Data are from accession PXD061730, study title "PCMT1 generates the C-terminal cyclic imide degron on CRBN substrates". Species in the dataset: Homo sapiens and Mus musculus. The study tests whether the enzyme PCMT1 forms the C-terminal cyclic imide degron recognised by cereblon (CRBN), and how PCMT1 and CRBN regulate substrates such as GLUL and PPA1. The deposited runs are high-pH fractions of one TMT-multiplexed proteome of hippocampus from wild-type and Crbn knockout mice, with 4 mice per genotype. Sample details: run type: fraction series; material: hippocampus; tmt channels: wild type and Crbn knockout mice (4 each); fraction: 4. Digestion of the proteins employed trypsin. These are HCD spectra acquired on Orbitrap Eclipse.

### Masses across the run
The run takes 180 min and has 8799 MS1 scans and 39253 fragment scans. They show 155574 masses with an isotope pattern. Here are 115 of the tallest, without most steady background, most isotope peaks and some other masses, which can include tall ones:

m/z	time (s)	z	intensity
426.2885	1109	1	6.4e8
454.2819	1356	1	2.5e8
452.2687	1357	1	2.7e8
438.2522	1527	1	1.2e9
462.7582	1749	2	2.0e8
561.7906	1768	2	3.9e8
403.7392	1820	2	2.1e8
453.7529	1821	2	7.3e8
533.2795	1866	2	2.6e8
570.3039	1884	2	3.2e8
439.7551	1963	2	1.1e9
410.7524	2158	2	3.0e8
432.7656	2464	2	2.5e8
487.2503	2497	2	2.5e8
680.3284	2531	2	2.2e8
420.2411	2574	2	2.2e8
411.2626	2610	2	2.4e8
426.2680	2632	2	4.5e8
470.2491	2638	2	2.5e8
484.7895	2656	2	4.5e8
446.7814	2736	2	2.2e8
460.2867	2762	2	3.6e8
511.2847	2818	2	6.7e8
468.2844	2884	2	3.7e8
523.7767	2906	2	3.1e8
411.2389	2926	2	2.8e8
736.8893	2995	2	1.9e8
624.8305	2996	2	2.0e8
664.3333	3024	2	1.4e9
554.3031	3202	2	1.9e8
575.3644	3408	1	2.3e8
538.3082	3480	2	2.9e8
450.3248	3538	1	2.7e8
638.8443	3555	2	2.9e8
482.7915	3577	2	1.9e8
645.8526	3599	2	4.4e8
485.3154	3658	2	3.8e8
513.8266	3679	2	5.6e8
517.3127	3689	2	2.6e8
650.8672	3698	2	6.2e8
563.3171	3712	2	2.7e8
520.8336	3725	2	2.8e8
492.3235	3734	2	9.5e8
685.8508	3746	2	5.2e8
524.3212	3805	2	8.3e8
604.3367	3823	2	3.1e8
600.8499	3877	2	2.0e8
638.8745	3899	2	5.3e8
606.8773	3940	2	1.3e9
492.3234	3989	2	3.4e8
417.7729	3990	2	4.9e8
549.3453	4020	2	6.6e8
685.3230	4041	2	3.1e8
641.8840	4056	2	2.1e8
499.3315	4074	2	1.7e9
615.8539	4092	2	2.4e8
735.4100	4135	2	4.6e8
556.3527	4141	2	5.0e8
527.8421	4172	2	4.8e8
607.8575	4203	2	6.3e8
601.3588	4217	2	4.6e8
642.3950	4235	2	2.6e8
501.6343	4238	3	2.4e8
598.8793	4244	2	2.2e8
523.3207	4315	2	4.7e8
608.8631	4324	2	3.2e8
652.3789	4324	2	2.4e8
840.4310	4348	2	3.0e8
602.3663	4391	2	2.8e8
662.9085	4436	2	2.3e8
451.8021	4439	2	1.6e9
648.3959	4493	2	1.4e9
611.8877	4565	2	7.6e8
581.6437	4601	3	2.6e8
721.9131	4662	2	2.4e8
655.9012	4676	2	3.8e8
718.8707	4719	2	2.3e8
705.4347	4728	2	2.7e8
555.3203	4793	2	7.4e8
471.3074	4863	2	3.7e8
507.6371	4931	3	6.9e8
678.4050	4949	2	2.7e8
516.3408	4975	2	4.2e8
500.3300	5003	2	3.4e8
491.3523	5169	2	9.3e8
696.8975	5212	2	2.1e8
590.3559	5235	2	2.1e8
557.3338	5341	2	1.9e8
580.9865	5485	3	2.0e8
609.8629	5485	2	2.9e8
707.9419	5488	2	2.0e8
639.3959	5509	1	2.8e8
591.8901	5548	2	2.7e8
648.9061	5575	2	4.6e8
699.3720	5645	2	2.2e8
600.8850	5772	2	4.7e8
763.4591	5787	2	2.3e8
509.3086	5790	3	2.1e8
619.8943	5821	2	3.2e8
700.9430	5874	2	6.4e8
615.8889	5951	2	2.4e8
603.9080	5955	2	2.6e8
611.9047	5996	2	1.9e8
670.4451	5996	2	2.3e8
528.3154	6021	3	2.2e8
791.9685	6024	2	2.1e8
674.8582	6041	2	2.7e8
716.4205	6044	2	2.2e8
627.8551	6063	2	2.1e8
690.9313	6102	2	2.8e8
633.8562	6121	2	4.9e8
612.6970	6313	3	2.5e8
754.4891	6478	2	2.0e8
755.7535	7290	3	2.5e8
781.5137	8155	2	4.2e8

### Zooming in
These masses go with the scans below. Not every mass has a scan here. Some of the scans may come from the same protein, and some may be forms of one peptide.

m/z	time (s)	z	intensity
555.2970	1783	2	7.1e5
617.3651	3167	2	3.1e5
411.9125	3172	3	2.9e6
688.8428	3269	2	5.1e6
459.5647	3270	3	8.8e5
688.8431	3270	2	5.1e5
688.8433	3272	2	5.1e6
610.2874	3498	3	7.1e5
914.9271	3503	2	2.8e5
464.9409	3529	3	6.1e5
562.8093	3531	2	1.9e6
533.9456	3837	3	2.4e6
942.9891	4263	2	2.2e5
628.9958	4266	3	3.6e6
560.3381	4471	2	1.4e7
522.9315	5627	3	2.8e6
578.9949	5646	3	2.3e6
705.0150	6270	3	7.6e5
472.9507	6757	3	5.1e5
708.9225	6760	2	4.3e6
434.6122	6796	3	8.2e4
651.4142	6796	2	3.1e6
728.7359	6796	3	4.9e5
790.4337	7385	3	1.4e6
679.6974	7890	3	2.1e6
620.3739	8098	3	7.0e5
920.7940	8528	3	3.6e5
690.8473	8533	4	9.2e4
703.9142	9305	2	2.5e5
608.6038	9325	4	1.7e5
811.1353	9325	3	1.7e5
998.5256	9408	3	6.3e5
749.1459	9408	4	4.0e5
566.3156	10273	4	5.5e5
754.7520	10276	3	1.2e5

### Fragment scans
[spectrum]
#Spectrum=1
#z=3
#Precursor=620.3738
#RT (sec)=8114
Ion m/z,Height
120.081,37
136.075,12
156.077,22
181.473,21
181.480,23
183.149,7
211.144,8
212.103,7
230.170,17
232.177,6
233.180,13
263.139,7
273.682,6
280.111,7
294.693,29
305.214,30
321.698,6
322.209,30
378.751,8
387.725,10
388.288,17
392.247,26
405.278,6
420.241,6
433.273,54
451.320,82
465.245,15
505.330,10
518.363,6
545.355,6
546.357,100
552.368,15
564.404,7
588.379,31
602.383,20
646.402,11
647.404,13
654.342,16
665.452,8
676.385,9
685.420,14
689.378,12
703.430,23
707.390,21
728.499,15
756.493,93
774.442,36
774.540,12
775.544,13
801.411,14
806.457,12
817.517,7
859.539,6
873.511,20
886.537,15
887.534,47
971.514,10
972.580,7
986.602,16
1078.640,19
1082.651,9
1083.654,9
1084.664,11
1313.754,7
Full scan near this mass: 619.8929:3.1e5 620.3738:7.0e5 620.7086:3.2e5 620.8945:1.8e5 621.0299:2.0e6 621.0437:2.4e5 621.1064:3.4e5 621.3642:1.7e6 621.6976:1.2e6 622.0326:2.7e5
What each peak is: y1 (451.320), y2 (588.379), y2 2+ (294.693), y4 (774.442), y4 2+ (387.725), y5 (873.511), y6 (972.580), y9 (1313.754), b1 (433.273), b2 (546.357), b4 (756.493), b5 (887.534), b6 (986.602), a1 (405.278), a2 (518.363), a4 (728.499), a5 (859.539), internal-LP-CO (183.149), internal-LP (211.144), tag ion (305.214)
Candidates, best first:
- [TMTpro]-QLPIMVVGEHK[TMTpro] (prob. 0.50)
- [TMTpro]-QLPLMVVGEHK[TMTpro] (prob. 0.50)

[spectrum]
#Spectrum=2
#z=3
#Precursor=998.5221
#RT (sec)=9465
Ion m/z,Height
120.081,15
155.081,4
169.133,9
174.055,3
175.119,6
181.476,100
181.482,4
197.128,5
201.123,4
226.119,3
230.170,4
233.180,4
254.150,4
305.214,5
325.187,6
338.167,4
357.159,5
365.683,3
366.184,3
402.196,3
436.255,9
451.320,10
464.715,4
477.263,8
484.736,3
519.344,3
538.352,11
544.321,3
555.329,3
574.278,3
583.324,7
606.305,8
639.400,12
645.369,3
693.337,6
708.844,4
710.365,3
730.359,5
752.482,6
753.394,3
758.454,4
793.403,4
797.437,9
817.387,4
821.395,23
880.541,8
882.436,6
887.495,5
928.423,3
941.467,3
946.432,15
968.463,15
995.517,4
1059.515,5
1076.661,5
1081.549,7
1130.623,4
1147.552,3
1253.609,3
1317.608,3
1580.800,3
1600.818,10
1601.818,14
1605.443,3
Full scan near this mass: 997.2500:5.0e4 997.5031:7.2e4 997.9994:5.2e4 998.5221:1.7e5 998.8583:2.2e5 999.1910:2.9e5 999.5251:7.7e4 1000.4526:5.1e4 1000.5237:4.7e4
What each peak is: y1 (175.119), y5 (544.321), y6 (645.369), y7 (758.454), y8 (887.495), y15 (1600.818), b2 (477.263), b3 (606.305), b4 (693.337), b5 (821.395), b6 (968.463), b7 (1081.549), a5 (793.403), internal-APG (226.119), Imm-F (120.081), tag ion (305.214), y15 13C (1601.818)
Candidates, best first:
- [TMTpro]-GDESQFLLQAPGSTELEELTAQVAR (prob. 0.99)
Looks chimeric with: [TMTpro]-MFM[Oxidation]SELSGNVIDIC[Carbamidomethyl]PVGALTSK[TMTpro]/3 at m/z 998.53, with y1 (451.320), y2 (538.352), b2 (583.324), y3 (639.400), b3 (730.359), y4 (752.482), b4 (817.387), y6 (880.541), b5 (946.432), b6 (1059.515), y8 (1076.661), b9 (1317.608)

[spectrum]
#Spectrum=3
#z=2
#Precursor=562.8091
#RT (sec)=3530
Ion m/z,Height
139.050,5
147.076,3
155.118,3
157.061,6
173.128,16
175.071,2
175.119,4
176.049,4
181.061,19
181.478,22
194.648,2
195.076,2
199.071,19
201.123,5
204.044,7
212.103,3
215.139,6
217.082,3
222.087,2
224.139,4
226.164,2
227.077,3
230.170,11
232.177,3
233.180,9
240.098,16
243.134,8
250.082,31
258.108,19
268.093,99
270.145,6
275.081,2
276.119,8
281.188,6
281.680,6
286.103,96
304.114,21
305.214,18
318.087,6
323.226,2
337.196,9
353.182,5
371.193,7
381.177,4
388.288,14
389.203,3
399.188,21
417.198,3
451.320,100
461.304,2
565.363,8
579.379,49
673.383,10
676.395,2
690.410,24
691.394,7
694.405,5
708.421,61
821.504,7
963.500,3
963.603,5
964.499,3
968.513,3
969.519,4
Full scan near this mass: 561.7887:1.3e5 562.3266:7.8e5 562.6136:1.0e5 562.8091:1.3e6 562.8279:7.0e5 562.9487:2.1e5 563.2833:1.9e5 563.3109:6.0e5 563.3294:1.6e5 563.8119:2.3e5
What each peak is: y1 (451.320), y2 (579.379), y3 (708.421), y4 (821.504), b2 (217.082), b3 (304.114), b4 (417.198), y3-H2O (690.410), y3-NH3 (691.394), b2-H2O (199.071), b3-H2O (286.103), b4-H2O (399.188), a3 (276.119), a4 (389.203), internal-SS-CO (147.076), internal-SS-H2O (157.061), internal-SI-CO (173.128), internal-SS (175.071), internal-SI (201.123), internal-IE-CO (215.139), internal-EQ-H2O (240.098), internal-IE (243.134), internal-EQ (258.108), internal-IEQ-H2O (353.182), internal-IEQ (371.193), tag ion (305.214)
Candidates, best first:
- [Acetyl]-SSSIEQK[TMTpro] (prob. 0.99)

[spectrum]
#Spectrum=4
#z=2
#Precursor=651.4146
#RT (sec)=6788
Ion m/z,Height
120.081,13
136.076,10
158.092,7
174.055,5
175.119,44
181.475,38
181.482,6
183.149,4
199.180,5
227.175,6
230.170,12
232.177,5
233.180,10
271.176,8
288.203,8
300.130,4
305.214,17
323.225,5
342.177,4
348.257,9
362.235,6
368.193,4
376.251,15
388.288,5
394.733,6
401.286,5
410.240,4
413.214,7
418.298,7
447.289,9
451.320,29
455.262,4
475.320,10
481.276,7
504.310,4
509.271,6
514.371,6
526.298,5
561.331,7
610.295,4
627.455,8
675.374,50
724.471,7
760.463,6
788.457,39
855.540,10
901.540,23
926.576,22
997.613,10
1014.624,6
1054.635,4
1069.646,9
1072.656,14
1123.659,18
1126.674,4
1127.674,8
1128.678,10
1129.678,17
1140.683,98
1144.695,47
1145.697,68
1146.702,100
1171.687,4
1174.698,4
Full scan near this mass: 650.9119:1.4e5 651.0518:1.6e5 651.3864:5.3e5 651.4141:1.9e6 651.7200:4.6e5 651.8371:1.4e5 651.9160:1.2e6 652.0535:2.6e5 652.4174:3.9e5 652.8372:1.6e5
What each peak is: y1 (175.119), y2 (288.203), y3 (401.286), y4 (514.371), y5 (627.455), y8 (855.540), y9 (926.576), b1 (376.251), b2 (447.289), b3 (504.310), b4 (561.331), b5 (675.374), b6 (788.457), b7 (901.540), b8 (1014.624), y1-NH3 (158.092), y2-NH3 (271.176), y6-NH3 (724.471), a1 (348.257), a6 (760.463), internal-AGGN (300.130), internal-GGNL (342.177), tag ion (305.214)
Candidates, best first:
- [TMTpro]-AAGGNLLILR (prob. 0.99)

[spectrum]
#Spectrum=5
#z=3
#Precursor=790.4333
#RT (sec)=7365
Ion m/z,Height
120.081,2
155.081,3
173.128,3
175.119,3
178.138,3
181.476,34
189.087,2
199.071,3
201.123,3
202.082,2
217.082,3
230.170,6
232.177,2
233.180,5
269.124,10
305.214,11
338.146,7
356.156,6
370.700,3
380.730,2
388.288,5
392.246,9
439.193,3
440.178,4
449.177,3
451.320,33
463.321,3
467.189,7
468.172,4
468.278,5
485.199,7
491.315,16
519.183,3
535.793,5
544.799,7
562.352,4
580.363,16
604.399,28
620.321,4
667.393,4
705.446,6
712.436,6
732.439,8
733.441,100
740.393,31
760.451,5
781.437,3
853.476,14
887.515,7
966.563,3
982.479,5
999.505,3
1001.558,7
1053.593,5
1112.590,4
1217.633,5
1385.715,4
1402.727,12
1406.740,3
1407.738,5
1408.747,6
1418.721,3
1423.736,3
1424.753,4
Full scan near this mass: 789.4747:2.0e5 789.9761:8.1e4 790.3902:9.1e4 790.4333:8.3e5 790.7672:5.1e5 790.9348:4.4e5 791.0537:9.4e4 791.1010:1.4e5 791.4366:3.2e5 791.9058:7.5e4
What each peak is: y1 (451.320), y2 (580.363), y3 (740.393), y3 2+ (370.700), y4 (853.476), y5 (966.563), y6 (1053.593), b1 (392.246), b2 (491.315), b3 (604.399), b4 (733.441), b6 (887.515), b7 (1001.558), b9 (1217.633), y2-H2O (562.352), b11-H2O (1385.715), a2 (463.321), a4 (705.446), internal-PG (155.081), internal-SL-CO (173.128), internal-SE-CO (189.087), internal-SE-H2O (199.071), internal-SL (201.123), internal-NS (202.082), internal-SE (217.082), internal-PGN (269.124), internal-PGNS (356.156), internal-PGNSE (485.199), tag ion (305.214)
Candidates, best first:
- [TMTpro]-SVLEPGNSEVSLIC[Carbamidomethyl]EK[TMTpro] (prob. 0.99)

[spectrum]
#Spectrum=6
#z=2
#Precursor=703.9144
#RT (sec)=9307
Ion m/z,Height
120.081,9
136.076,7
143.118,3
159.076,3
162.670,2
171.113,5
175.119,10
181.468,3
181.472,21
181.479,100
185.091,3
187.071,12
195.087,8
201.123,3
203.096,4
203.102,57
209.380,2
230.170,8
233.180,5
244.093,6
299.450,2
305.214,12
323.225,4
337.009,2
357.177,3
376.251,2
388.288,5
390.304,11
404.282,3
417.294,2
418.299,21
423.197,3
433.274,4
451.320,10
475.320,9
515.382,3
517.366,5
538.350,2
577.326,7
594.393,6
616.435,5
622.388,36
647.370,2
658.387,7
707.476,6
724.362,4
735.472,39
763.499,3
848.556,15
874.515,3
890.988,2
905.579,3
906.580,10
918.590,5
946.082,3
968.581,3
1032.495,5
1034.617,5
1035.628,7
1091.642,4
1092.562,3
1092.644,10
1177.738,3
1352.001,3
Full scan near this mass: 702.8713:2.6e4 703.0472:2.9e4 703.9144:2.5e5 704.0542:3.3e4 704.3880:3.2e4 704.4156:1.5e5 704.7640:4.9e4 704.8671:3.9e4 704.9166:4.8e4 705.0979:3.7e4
What each peak is: y2 (203.102), b1 (418.299), b2 (475.320), b3 (622.388), b4 (735.472), b5 (848.556), b6 (905.579), b7 (1034.617), b8 (1091.642), y2-H2O (185.091), a1 (390.304), a3 (594.393), a4 (707.476), internal-GEG (244.093), internal-LGEG (357.177), Imm-F (120.081), tag ion (305.214)
Candidates, best first:
- [TMTpro]-LGFLLGEGIPS (prob. 0.99)

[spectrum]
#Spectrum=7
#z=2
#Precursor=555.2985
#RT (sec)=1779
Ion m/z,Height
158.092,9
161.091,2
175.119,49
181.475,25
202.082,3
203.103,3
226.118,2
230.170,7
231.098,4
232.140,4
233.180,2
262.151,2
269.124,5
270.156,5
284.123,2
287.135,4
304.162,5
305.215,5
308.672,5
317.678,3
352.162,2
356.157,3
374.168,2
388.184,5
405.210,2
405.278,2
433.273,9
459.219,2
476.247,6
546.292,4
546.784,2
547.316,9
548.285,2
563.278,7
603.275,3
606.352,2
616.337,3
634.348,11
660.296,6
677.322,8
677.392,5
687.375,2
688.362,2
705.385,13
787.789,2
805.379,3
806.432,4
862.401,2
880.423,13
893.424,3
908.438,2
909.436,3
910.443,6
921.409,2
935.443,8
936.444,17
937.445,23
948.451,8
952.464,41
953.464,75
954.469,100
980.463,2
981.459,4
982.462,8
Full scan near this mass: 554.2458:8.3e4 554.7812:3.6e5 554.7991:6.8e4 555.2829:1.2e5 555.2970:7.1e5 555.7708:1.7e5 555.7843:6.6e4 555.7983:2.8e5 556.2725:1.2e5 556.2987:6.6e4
What each peak is: y1 (175.119), y2 (304.162), y3 (405.210), y4 (476.247), y5 (563.278), y6 (677.322), b1 (433.273), b2 (547.316), b3 (634.348), b4 (705.385), b5 (806.432), y1-NH3 (158.092), y2-NH3 (287.135), y3-NH3 (388.184), y4-NH3 (459.219), y6-NH3 (660.296), b3-H2O (616.337), b4-H2O (687.375), b4-NH3 (688.362), a1 (405.278), a3 (606.352), a4 (677.392), precursor-H2O 2+ (546.292), precursor-NH3 2+ (546.784), internal-NSAT (374.168), tag ion (305.215)
Candidates, best first:
- [TMTpro]-QNSATER (prob. 0.99)

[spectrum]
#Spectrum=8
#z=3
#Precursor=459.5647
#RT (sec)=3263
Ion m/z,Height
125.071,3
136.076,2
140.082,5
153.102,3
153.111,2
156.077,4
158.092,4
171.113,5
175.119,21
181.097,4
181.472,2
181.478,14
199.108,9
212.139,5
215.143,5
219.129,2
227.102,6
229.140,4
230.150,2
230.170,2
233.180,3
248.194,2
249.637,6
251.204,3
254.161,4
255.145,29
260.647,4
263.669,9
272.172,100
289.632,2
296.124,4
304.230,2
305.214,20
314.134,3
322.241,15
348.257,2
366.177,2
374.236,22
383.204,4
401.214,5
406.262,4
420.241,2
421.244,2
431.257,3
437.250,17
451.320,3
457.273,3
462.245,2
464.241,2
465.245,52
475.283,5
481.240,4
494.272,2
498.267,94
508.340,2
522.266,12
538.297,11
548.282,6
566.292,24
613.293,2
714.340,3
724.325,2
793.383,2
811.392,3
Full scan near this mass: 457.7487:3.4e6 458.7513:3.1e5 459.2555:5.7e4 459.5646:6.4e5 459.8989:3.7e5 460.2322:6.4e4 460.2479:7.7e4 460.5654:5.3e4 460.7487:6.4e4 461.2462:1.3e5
What each peak is: y1 (175.119), y2 (272.172), y3 (401.214), y4 (498.267), y4 2+ (249.637), y5 (613.293), y6 (714.340), y7 (811.392), b1 (465.245), b2 (566.292), y1-NH3 (158.092), y2-H2O (254.161), y2-NH3 (255.145), y3-H2O (383.204), y4-NH3 (481.240), y7-H2O (793.383), b2-H2O (548.282), a1 (437.250), a2 (538.297), internal-TP-CO (171.113), internal-TP-H2O (181.097), internal-TP (199.108), internal-PE (227.102), internal-PTD-H2O (296.124), internal-PTD (314.134), tag ion (305.214)
Candidates, best first:
- [TMTpro]-C[Carbamidomethyl]TPTDPEPR (prob. 0.99)

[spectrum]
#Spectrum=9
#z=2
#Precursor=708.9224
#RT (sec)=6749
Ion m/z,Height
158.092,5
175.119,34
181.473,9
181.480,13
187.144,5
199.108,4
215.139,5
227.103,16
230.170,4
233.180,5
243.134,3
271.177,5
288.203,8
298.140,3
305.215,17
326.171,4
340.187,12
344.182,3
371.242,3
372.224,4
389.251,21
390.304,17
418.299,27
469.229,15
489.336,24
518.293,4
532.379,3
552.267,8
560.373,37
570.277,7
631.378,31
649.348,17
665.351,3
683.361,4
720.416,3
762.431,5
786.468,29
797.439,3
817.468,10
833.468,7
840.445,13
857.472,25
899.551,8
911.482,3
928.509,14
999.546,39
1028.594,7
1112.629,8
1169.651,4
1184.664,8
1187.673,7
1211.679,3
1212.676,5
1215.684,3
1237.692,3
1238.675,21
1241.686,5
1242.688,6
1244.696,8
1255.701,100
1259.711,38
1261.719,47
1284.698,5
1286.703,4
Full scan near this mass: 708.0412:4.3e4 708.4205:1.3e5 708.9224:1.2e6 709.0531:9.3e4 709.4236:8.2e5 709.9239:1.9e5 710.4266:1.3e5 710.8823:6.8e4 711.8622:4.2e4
What each peak is: y1 (175.119), y2 (288.203), y3 (389.251), y4 (518.293), y5 (631.378), y7 (857.472), y8 (928.509), y9 (999.546), b1 (418.299), b2 (489.336), b3 (560.373), b5 (786.468), b6 (899.551), b7 (1028.594), y1-NH3 (158.092), y2-NH3 (271.177), y3-H2O (371.242), y3-NH3 (372.224), y7-NH3 (840.445), y8-NH3 (911.482), a1 (390.304), a3 (532.379), internal-TL-CO (187.144), internal-PE-CO (199.108), internal-TL (215.139), internal-PE (227.103), internal-EL (243.134), internal-APE (298.140), internal-LET-H2O (326.171), internal-PEL (340.187), internal-LET (344.182), internal-PELE (469.229), internal-PELET (570.277), internal-PELETL (683.361), tag ion (305.215)
Candidates, best first:
- [TMTpro]-IAAPELETLR (prob. 0.99)

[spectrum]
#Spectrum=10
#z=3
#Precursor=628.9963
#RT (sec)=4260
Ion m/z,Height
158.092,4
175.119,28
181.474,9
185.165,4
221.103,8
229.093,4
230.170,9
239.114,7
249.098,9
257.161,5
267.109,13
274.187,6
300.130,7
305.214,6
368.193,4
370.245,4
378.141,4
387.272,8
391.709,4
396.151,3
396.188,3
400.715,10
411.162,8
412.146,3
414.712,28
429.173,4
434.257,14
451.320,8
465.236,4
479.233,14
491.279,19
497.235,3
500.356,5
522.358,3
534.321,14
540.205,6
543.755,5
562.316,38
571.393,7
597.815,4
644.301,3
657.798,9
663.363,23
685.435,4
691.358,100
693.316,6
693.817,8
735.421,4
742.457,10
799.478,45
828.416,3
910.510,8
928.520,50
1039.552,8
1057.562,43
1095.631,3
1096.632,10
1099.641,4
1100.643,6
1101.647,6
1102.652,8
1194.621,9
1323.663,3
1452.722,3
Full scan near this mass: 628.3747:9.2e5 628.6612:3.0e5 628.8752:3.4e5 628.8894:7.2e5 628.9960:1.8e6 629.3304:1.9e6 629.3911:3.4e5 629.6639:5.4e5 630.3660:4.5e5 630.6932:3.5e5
What each peak is: y1 (175.119), y2 (274.187), y3 (387.272), y4 (500.356), y5 (571.393), y6 (685.435), y7 (742.457), y8 (799.478), y9 (928.520), y10 (1057.562), y11 (1194.621), y11 2+ (597.815), y12 (1323.663), b1 (434.257), b2 (491.279), b3 (562.316), b4 (691.358), b5 (828.416), b5 2+ (414.712), b6 2+ (479.233), b7 2+ (543.755), b10 2+ (657.798), b11 2+ (693.316), y1-NH3 (158.092), y2-NH3 (257.161), y3-NH3 (370.245), y9-H2O (910.510), y10-H2O (1039.552), a3 (534.321), a4 (663.363), internal-GGN (229.093), internal-EH-CO (239.114), internal-EH-H2O (249.098), internal-EH (267.109), internal-GGNA (300.130), internal-EHE-H2O (378.141), internal-EHE (396.151), tag ion (305.214), b11 2+ 13C (693.817)
Candidates, best first:
- [TMTpro]-EGAEHEEGGNAILVR (prob. 0.99)

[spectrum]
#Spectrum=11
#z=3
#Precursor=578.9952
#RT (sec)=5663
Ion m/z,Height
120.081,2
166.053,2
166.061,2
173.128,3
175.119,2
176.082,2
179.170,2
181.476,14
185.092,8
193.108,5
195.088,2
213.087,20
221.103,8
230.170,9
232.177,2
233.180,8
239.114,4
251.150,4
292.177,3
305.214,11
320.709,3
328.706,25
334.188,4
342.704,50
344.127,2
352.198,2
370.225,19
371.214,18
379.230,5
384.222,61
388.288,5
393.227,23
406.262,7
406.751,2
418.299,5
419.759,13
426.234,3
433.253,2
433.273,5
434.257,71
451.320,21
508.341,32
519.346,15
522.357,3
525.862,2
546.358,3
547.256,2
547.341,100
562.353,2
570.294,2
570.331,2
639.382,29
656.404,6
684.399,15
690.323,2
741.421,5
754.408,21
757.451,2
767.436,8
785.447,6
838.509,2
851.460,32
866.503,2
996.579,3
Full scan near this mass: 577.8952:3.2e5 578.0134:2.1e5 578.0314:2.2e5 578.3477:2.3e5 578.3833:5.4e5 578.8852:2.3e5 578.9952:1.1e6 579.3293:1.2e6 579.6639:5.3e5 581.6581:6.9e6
What each peak is: y1 (451.320), y2 (508.341), y3 (639.382), y4 (754.408), y5 (851.460), y5 2+ (426.234), b1 (434.257), b2 (547.341), b3 (684.399), b3 2+ (342.704), b4 (785.447), b4 2+ (393.227), b4-H2O (767.436), b4-H2O 2+ (384.222), b5-H2O (866.503), a1 (406.262), a2 (519.346), a3 (656.404), a4 (757.451), internal-PD-CO (185.092), internal-PD (213.087), internal-HT-H2O (221.103), internal-HT (239.114), internal-IH (251.150), internal-IHT-H2O (334.188), internal-PDM (344.127), internal-IHT (352.198), tag ion (305.214)
Candidates, best first:
- [TMTpro]-EIHTVPDMGK[TMTpro] (prob. 0.99)

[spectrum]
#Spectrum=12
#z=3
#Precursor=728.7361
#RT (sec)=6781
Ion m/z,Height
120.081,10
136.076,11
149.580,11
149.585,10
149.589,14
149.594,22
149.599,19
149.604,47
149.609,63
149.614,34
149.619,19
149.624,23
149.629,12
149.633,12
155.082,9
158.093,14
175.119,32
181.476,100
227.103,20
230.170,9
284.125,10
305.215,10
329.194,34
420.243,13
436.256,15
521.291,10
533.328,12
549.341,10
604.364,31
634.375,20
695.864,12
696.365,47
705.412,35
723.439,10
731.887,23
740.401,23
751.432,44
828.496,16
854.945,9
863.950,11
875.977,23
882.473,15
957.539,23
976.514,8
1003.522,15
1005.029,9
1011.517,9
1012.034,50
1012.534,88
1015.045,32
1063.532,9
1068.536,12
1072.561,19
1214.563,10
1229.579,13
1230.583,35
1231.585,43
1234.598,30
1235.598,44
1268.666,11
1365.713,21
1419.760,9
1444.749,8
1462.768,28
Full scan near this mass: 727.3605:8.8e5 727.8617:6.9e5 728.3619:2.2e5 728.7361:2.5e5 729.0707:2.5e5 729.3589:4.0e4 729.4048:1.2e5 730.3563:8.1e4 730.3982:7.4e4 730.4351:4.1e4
What each peak is: y1 (175.119), y8 (828.496), y9 (957.539), y10 (1072.561), y14 2+ (740.401), y17 2+ (875.977), b2 (521.291), b3 (634.375), b4 (705.412), b14 2+ (863.950), y1-NH3 (158.093), y12-NH3 (1268.666), y13-NH3 (1365.713), y14-NH3 (1462.768), y14-NH3 2+ (731.887), b14-H2O 2+ (854.945), tag ion (305.215)
Candidates, best first:
- [TMTpro]-ESLAPPGRDEVPSSLLGR (prob. 0.99)

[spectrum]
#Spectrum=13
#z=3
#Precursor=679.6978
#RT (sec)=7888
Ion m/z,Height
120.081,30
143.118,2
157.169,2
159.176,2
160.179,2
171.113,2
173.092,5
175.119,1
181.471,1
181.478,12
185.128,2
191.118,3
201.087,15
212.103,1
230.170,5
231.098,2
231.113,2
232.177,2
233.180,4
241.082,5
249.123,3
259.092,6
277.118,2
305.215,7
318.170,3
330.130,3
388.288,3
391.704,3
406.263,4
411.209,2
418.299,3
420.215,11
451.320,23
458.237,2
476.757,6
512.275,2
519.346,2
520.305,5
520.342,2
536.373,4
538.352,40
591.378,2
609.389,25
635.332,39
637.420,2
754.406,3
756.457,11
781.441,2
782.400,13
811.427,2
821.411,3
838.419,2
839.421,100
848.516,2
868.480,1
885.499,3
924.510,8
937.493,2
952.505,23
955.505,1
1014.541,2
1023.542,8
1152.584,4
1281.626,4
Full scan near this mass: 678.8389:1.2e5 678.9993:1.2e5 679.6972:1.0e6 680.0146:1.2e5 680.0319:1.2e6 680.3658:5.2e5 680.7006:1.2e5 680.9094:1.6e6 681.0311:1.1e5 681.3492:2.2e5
What each peak is: y1 (451.320), y2 (538.352), y3 (609.389), y4 (756.457), y5 (885.499), y6 (1014.541), b1 (406.263), b2 (520.305), b3 (635.332), b4 (782.400), b5 (839.421), b6 (952.505), b7 (1023.542), b8 (1152.584), b9 (1281.626), y2-H2O (520.342), y3-H2O (591.378), y5-NH3 (868.480), b5-H2O (821.411), a4 (754.406), a5 (811.427), a6 (924.510), internal-GL-CO (143.118), internal-GL (171.113), internal-AE-CO (173.092), internal-LA (185.128), internal-AE (201.087), internal-EE-CO (231.098), internal-EE-H2O (241.082), internal-EF-CO (249.123), internal-EE (259.092), internal-EF (277.118), internal-AEE (330.130), Imm-F (120.081), tag ion (305.215)
Candidates, best first:
- [TMTpro]-TNDFGLAEEFASK[TMTpro] (prob. 0.99)

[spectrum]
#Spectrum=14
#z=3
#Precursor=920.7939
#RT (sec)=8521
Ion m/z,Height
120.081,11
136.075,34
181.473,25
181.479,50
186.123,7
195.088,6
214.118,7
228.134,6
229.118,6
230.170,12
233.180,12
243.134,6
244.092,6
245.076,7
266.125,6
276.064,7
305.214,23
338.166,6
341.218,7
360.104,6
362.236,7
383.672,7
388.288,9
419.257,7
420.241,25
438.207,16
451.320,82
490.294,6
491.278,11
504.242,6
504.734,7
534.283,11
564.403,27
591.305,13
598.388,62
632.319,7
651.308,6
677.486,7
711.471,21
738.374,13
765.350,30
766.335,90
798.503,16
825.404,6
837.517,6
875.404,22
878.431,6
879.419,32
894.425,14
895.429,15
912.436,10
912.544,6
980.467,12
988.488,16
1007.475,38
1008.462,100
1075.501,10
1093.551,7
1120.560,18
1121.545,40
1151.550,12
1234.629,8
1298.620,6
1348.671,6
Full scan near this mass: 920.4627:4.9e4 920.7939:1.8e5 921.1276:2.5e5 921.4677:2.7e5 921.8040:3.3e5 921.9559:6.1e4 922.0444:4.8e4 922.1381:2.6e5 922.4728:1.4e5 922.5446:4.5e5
What each peak is: y1 (451.320), y2 (564.403), y3 (677.486), y4 (837.517), b1 (419.257), b2 (534.283), b3 (591.305), b4 (738.374), b5 (825.404), b6 (912.436), b7 (1075.501), b6-H2O (894.425), internal-DED (360.104), Imm-F (120.081), Imm-Y (136.075), tag ion (305.214), b6-H2O 13C (895.429)
Candidates, best first:
- [TMTpro]-NDGFSSYLDEDVNYC[Carbamidomethyl]ILK[TMTpro] (prob. 0.99)

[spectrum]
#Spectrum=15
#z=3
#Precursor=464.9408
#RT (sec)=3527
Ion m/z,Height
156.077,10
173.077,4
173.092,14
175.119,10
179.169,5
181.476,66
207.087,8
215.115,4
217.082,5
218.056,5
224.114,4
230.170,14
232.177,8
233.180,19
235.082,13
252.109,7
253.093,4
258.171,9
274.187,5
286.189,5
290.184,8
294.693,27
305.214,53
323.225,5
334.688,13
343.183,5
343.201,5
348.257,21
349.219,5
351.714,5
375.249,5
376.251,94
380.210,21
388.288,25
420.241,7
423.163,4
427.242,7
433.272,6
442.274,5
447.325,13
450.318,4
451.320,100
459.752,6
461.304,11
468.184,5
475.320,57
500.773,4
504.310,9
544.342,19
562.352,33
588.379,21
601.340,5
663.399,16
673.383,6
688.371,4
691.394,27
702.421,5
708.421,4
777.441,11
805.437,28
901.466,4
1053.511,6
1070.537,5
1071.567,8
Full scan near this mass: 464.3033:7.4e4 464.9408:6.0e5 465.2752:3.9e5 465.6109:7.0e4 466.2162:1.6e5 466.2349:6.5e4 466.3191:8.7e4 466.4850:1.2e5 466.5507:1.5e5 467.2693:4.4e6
What each peak is: y1 (451.320), y2 (588.379), y2 2+ (294.693), y3 (702.421), y3 2+ (351.714), y5 2+ (459.752), b1 (376.251), b2 (475.320), b3 (562.352), b4 (691.394), b5 (805.437), y3-NH3 2+ (343.201), y5-NH3 (901.466), y6-NH3 2+ (500.773), b3-H2O (544.342), b4-H2O (673.383), a1 (348.257), a2 (447.325), a4 (663.399), a5 (777.441), internal-SE (217.082), internal-NH-CO (224.114), internal-NH (252.109), internal-SENH (468.184), tag ion (305.214)
Candidates, best first:
- [TMTpro]-AVSENHK[TMTpro] (prob. 0.99)

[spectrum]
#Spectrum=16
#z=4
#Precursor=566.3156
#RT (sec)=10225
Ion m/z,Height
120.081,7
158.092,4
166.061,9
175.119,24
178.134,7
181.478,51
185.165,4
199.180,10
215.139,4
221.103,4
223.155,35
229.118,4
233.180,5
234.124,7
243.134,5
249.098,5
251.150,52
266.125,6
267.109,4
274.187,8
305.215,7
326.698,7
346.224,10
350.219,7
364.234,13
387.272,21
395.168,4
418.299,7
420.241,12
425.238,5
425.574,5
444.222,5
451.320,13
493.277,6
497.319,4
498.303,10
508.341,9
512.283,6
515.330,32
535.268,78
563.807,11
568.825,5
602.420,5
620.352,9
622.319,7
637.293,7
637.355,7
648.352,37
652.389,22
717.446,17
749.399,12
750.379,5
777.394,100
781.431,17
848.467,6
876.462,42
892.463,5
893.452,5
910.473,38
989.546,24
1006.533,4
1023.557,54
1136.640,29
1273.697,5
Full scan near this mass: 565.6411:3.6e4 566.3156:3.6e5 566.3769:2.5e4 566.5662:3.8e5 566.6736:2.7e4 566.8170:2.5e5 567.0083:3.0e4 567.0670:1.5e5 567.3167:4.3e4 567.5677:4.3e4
What each peak is: y1 (175.119), y2 (274.187), y3 (387.272), y4 (515.330), y5 (652.389), y5 2+ (326.698), y6 (781.431), y7 (910.473), y8 (1023.557), y8 2+ (512.283), y9 (1136.640), y9 2+ (568.825), y10 (1273.697), y10 2+ (637.355), y10 3+ (425.238), b1 (420.241), b2 (535.268), b3 (648.352), b4 (777.394), b5 (876.462), b6 (989.546), b7 2+ (563.807), b8 2+ (620.352), y1-NH3 (158.092), y4-H2O (497.319), y4-NH3 (498.303), y7-H2O (892.463), y7-NH3 (893.452), y8-NH3 (1006.533), a4 (749.399), a5 (848.467), internal-LE-CO (215.139), internal-IH-CO (223.155), internal-DL (229.118), internal-LE (243.134), internal-EH-H2O (249.098), internal-IH (251.150), internal-HQ (266.125), internal-EH (267.109), internal-VIH (350.219), internal-IHL (364.234), internal-EHQ (395.168), internal-HLIE (493.277), tag ion (305.215), y10 3+ 13C (425.574)
Candidates, best first:
- [TMTpro]-DDLEVIHLIEEHQLVR (prob. 0.99)

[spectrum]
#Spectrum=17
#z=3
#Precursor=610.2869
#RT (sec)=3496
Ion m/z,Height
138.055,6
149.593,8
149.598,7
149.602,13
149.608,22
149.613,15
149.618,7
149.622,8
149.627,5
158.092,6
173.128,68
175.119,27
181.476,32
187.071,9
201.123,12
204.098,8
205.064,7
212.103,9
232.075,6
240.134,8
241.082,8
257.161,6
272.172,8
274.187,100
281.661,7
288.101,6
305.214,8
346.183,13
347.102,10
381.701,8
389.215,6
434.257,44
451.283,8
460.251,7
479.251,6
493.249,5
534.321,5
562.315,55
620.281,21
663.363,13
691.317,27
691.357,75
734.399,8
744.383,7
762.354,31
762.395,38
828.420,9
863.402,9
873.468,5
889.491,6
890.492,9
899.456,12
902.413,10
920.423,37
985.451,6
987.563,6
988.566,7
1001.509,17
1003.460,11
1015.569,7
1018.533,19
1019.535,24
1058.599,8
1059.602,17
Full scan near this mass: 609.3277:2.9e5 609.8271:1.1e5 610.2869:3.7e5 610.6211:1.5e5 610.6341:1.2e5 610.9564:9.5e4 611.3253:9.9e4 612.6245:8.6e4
What each peak is: y1 (175.119), y2 (274.187), y3 (389.215), y4 (460.251), y5 (620.281), y6 (691.317), y7 (762.354), y8 (863.402), y9 (920.423), b1 (434.257), b2 (562.315), b3 (691.357), b4 (762.395), y1-NH3 (158.092), y2-NH3 (257.161), y9-H2O (902.413), y10-CH4SO (1003.460), b4-H2O (744.383), a2 (534.321), a3 (663.363), a4 (734.399), internal-AD (187.071), internal-M[Oxidation]G (205.064), internal-AC[Carbamidomethyl] (232.075), internal-C[Carbamidomethyl]AD (347.102), tag ion (305.214)
Candidates, best first:
- [TMTpro]-EQEAM[Oxidation]GTAAC[Carbamidomethyl]ADVR (prob. 0.99)

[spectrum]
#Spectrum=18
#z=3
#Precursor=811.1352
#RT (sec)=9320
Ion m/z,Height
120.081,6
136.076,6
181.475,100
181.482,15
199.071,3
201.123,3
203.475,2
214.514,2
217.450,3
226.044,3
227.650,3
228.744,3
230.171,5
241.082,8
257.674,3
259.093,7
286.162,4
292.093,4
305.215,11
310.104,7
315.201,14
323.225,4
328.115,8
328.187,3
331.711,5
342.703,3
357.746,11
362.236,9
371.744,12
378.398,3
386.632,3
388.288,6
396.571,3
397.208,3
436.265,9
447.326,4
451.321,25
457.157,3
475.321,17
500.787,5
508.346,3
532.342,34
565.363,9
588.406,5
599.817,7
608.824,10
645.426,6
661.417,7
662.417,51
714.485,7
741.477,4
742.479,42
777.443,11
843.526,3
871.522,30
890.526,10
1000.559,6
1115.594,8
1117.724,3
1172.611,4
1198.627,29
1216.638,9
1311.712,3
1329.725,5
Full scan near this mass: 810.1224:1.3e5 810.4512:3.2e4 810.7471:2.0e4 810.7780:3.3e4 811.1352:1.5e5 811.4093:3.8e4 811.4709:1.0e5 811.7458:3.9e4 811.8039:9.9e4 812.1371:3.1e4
What each peak is: y1 (451.321), y2 (565.363), y3 (662.417), y3 2+ (331.711), y4 (777.443), y5 (890.526), b1 (362.236), b2 (475.321), b3 (532.342), b5 (742.479), b6 (871.522), b7 (1000.559), b8 (1115.594), b9 (1216.638), b10 (1329.725), b9-H2O (1198.627), b10-H2O (1311.712), a2 (447.326), a5 (714.485), a6 (843.526), internal-EE-H2O (241.082), internal-EE (259.093), internal-VID (328.187), internal-GPIE (397.208), tag ion (305.215)
Candidates, best first:
- [TMTpro]-GLGPIEEDTILVIDPNK[TMTpro] (prob. 0.99)

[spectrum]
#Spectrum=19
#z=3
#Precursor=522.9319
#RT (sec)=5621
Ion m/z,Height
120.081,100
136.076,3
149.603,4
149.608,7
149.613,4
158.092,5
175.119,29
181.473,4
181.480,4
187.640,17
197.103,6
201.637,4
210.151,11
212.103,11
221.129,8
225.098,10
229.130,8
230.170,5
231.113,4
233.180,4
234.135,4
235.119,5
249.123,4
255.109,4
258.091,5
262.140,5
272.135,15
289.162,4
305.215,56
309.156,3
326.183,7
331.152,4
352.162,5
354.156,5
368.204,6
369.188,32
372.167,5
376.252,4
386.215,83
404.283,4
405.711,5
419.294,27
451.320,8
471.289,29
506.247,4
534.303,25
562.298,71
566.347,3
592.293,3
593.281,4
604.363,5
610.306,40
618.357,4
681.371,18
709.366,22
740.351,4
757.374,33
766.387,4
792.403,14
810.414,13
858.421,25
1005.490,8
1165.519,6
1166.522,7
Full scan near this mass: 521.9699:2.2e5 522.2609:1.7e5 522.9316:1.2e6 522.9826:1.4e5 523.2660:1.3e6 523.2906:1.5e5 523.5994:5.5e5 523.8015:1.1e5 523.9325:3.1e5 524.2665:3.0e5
What each peak is: y1 (175.119), y2 (289.162), y3 (386.215), y4 2+ (262.140), y5 (610.306), y6 (757.374), y7 (858.421), y8 (1005.490), y9 (1165.519), b2 (562.298), b3 (709.366), b4 (810.414), y1-NH3 (158.092), y2-NH3 (272.135), y3-H2O (368.204), y3-NH3 (369.188), y4-NH3 (506.247), y5-H2O (592.293), y5-NH3 (593.281), y6-NH3 (740.351), b4-H2O (792.403), a2 (534.303), a3 (681.371), internal-SH-CO (197.103), internal-PN (212.103), internal-FT-CO (221.129), internal-SH (225.098), internal-FT-H2O (231.113), internal-HP (235.119), internal-FT (249.123), internal-FSH-H2O (354.156), internal-FSH (372.167), Imm-F (120.081), tag ion (305.215), y9 13C (1166.522)
Candidates, best first:
- [TMTpro]-PC[Carbamidomethyl]FTFSHPNR (prob. 0.99)

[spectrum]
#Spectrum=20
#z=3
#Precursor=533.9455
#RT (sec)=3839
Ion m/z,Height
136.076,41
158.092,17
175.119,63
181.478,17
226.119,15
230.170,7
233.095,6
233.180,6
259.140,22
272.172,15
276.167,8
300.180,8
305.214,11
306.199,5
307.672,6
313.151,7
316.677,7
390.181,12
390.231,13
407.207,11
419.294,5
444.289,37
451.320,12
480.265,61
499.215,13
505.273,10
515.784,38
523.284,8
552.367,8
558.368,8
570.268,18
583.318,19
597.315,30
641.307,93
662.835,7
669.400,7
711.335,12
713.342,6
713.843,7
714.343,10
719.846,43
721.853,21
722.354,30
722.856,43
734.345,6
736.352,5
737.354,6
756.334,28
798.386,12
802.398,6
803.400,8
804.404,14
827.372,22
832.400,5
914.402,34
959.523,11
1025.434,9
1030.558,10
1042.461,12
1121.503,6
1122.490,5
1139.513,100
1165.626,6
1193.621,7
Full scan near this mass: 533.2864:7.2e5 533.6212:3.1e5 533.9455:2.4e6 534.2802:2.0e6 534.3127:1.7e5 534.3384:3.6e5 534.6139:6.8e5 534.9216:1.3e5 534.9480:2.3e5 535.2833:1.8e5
What each peak is: y1 (175.119), y2 (276.167), y3 (407.207), y4 (570.268), y5 (641.307), y6 (756.334), y7 (827.372), y8 (914.402), y9 (1042.461), y10 (1139.513), b2 (558.368), b6 (959.523), b6 2+ (480.265), b7 (1030.558), b7 2+ (515.784), b8 (1193.621), b8 2+ (597.315), b9 2+ (662.835), y1-NH3 (158.092), y2-NH3 (259.140), y3-NH3 (390.181), y9-NH3 (1025.434), y10-H2O (1121.503), y10-NH3 (1122.490), b3-NH3 (669.400), a8 (1165.626), internal-PQ (226.119), internal-MT (233.095), internal-PQS (313.151), internal-PQSAD (499.215), Imm-Y (136.076), tag ion (305.214)
Candidates, best first:
- [TMTpro]-RPQSADAYMTR (prob. 0.99)

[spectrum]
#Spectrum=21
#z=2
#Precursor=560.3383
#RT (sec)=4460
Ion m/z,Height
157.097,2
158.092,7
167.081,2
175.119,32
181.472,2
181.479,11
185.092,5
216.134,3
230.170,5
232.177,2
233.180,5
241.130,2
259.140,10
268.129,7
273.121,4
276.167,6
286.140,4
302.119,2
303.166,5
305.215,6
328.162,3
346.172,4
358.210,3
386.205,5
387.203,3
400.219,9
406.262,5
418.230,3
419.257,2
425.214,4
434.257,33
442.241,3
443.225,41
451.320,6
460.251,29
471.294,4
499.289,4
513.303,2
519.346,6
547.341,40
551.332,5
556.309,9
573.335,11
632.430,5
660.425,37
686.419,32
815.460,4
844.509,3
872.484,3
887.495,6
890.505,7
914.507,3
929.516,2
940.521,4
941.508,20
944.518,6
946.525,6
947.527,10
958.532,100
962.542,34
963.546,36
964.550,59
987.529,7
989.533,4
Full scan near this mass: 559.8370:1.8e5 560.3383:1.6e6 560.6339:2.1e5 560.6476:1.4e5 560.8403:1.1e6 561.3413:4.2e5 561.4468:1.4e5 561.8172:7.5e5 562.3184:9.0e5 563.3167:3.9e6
What each peak is: y1 (175.119), y2 (276.167), y4 (460.251), y5 (573.335), y6 (686.419), b1 (434.257), b2 (547.341), b3 (660.425), b5 (844.509), y1-NH3 (158.092), y2-NH3 (259.140), y3-NH3 (346.172), y4-H2O (442.241), y4-NH3 (443.225), y5-NH3 (556.309), a1 (406.262), a2 (519.346), a3 (632.430), precursor-H2O 2+ (551.332), internal-PS-CO (157.097), internal-PS-H2O (167.081), internal-PS (185.092), internal-PST-H2O (268.129), internal-PST (286.140), tag ion (305.215)
Candidates, best first:
- [TMTpro]-EILPSTR (prob. 0.95)

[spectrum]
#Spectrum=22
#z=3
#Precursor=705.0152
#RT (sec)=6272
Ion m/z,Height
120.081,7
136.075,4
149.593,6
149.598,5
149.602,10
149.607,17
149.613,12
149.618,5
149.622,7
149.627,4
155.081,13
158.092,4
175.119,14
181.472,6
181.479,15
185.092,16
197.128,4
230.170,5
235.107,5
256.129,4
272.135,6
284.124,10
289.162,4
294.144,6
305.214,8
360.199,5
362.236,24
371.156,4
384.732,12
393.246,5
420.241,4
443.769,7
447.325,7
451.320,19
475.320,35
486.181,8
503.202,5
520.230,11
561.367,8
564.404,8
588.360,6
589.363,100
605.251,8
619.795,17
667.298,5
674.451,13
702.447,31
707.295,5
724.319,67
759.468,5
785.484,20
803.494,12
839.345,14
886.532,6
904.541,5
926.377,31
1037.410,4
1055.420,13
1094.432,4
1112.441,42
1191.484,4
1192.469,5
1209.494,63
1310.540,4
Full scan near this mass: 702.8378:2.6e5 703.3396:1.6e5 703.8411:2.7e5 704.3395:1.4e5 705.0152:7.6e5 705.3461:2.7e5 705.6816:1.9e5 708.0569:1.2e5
What each peak is: y1 (175.119), y2 (289.162), y3 (360.199), y4 (520.230), y5 (667.298), y6 (724.319), y7 (839.345), y8 (926.377), y9 (1055.420), y10 (1112.441), y11 (1209.494), y11 2+ (605.251), y12 (1310.540), b1 (362.236), b2 (475.320), b3 (589.363), b4 (702.447), b5 (803.494), b6 (904.541), y1-NH3 (158.092), y2-NH3 (272.135), y4-NH3 (503.202), y6-NH3 (707.295), y9-H2O (1037.410), y10-H2O (1094.432), y11-H2O (1191.484), y11-NH3 (1192.469), b5-H2O (785.484), b6-H2O (886.532), a2 (447.325), a3 (561.367), a4 (674.451), internal-PG (155.081), internal-TPG (256.129), internal-PGE (284.124), internal-PGES (371.156), internal-PGESD (486.181), Imm-F (120.081), tag ion (305.214)
Candidates, best first:
- [TMTpro]-GLNLTTPGESDGFC[Carbamidomethyl]ANR (prob. 0.99)

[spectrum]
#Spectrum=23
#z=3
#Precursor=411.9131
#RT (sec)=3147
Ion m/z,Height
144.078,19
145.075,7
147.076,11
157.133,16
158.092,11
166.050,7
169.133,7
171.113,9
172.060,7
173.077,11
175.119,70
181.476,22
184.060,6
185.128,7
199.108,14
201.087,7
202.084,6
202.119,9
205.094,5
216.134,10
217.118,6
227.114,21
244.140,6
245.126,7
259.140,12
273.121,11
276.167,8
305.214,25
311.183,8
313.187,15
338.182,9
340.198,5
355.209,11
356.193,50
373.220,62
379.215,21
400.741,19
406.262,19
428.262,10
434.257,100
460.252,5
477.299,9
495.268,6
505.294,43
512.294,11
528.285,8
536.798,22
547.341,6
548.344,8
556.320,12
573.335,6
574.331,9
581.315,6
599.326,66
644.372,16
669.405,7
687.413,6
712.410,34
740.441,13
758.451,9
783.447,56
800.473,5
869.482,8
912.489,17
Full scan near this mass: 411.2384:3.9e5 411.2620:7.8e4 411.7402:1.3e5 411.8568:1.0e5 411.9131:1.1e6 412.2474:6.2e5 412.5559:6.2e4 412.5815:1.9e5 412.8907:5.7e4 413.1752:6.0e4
What each peak is: y1 (175.119), y2 (276.167), y3 (373.220), y7 (800.473), y7 2+ (400.741), b1 (434.257), b2 (505.294), y1-NH3 (158.092), y2-NH3 (259.140), y3-H2O (355.209), y3-NH3 (356.193), y4-NH3 (512.294), y5-NH3 (599.326), y6-NH3 (712.410), y7-NH3 (783.447), a1 (406.262), a2 (477.299), internal-AL-CO (157.133), internal-PT-CO (171.113), internal-AL (185.128), internal-PT (199.108), internal-SR (244.140), internal-ALSR (428.262), tag ion (305.214)
Candidates, best first:
- [TMTpro]-EALSRPTR (prob. 0.98)

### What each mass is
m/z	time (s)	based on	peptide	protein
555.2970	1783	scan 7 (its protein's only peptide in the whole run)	[TMTpro]-QNSATER	Dlgap2 (rests on one peptide)
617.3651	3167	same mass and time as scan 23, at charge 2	[TMTpro]-EALSRPTR	Snta1
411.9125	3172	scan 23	[TMTpro]-EALSRPTR	Snta1
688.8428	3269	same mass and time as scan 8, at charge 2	[TMTpro]-C[Carbamidomethyl]TPTDPEPR	Snta1
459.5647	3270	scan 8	[TMTpro]-C[Carbamidomethyl]TPTDPEPR	Snta1
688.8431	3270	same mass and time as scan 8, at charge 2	[TMTpro]-C[Carbamidomethyl]TPTDPEPR	Snta1
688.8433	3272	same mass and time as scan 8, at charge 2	[TMTpro]-C[Carbamidomethyl]TPTDPEPR	Snta1
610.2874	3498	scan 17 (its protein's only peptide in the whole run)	[TMTpro]-EQEAM[Oxidation]GTAAC[Carbamidomethyl]ADVR	Vps52 (rests on one peptide)
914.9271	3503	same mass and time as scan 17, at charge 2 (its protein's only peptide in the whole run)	[TMTpro]-EQEAM[Oxidation]GTAAC[Carbamidomethyl]ADVR	Vps52 (rests on one peptide)
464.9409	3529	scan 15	[TMTpro]-AVSENHK[TMTpro]	Ptpa
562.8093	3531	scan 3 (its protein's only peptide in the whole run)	[Acetyl]-SSSIEQK[TMTpro]	Phf6 (rests on one peptide)
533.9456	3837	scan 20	[TMTpro]-RPQSADAYMTR	Wdr47
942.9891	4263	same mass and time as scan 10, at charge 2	[TMTpro]-EGAEHEEGGNAILVR	Pam
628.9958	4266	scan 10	[TMTpro]-EGAEHEEGGNAILVR	Pam
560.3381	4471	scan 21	[TMTpro]-EILPSTR	Snd1
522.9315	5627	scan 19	[TMTpro]-PC[Carbamidomethyl]FTFSHPNR	Prmt5
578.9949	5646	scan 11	[TMTpro]-EIHTVPDMGK[TMTpro]	Ptpa
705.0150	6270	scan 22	[TMTpro]-GLNLTTPGESDGFC[Carbamidomethyl]ANR	Coro7
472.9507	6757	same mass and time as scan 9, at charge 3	[TMTpro]-IAAPELETLR	Pals2
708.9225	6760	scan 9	[TMTpro]-IAAPELETLR	Pals2
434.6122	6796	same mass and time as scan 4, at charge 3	[TMTpro]-AAGGNLLILR	Fbxo41
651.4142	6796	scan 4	[TMTpro]-AAGGNLLILR	Fbxo41
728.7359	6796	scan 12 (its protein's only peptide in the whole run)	[TMTpro]-ESLAPPGRDEVPSSLLGR	Nr3c1 (rests on one peptide)
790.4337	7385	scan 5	[TMTpro]-SVLEPGNSEVSLIC[Carbamidomethyl]EK[TMTpro]	RO60
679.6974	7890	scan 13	[TMTpro]-TNDFGLAEEFASK[TMTpro]	Tanc1
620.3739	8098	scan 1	[TMTpro]-QLPIMVVGEHK[TMTpro] (I or L uncertain)	Wdr47
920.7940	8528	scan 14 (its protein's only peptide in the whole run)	[TMTpro]-NDGFSSYLDEDVNYC[Carbamidomethyl]ILK[TMTpro]	Gpr107 (rests on one peptide)
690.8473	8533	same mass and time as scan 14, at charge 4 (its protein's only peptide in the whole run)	[TMTpro]-NDGFSSYLDEDVNYC[Carbamidomethyl]ILK[TMTpro]	Gpr107 (rests on one peptide)
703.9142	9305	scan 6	[TMTpro]-LGFLLGEGIPS	Tanc1
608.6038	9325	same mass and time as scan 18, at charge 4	[TMTpro]-GLGPIEEDTILVIDPNK[TMTpro]	Pam
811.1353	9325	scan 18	[TMTpro]-GLGPIEEDTILVIDPNK[TMTpro]	Pam
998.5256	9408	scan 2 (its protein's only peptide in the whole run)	[TMTpro]-GDESQFLLQAPGSTELEELTAQVAR	Cfap298 (rests on one peptide)
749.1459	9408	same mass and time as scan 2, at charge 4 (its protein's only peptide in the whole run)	[TMTpro]-GDESQFLLQAPGSTELEELTAQVAR	Cfap298 (rests on one peptide)
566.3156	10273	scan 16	[TMTpro]-DDLEVIHLIEEHQLVR	RO60
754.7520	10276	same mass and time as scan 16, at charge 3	[TMTpro]-DDLEVIHLIEEHQLVR	RO60

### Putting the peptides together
- Scans 1 and 20: 2 peptides of WD repeat-containing protein 47 (Wdr47, Q8CGF6). These scans cover residues 301-311 and 879-889 of its 920 residues.
- Scans 5 and 16: 2 peptides of RNA-binding protein Ro60 (RO60, O08848). These scans cover residues 240-255 and 292-307 of its 538 residues.
- Scans 6 and 13: 2 peptides of Protein TANC1 (Tanc1, Q0VGY8). These scans cover residues 139-149 and 1346-1358 of its 1856 residues.
- Scans 8 and 23: 2 peptides of Alpha-1-syntrophin (Snta1, Q61234). These scans cover residues 220-228 and 326-333 of its 503 residues.
- Scans 10 and 18: 2 peptides of Peptidyl-glycine alpha-amidating monooxygenase (Pam, P97467). These scans cover residues 446-460 and 553-569 of its 979 residues.
- Scans 11 and 15: 2 peptides of Serine/threonine-protein phosphatase 2A activator (Ptpa, P58389). These scans cover residues 29-38 and 243-249 of its 323 residues.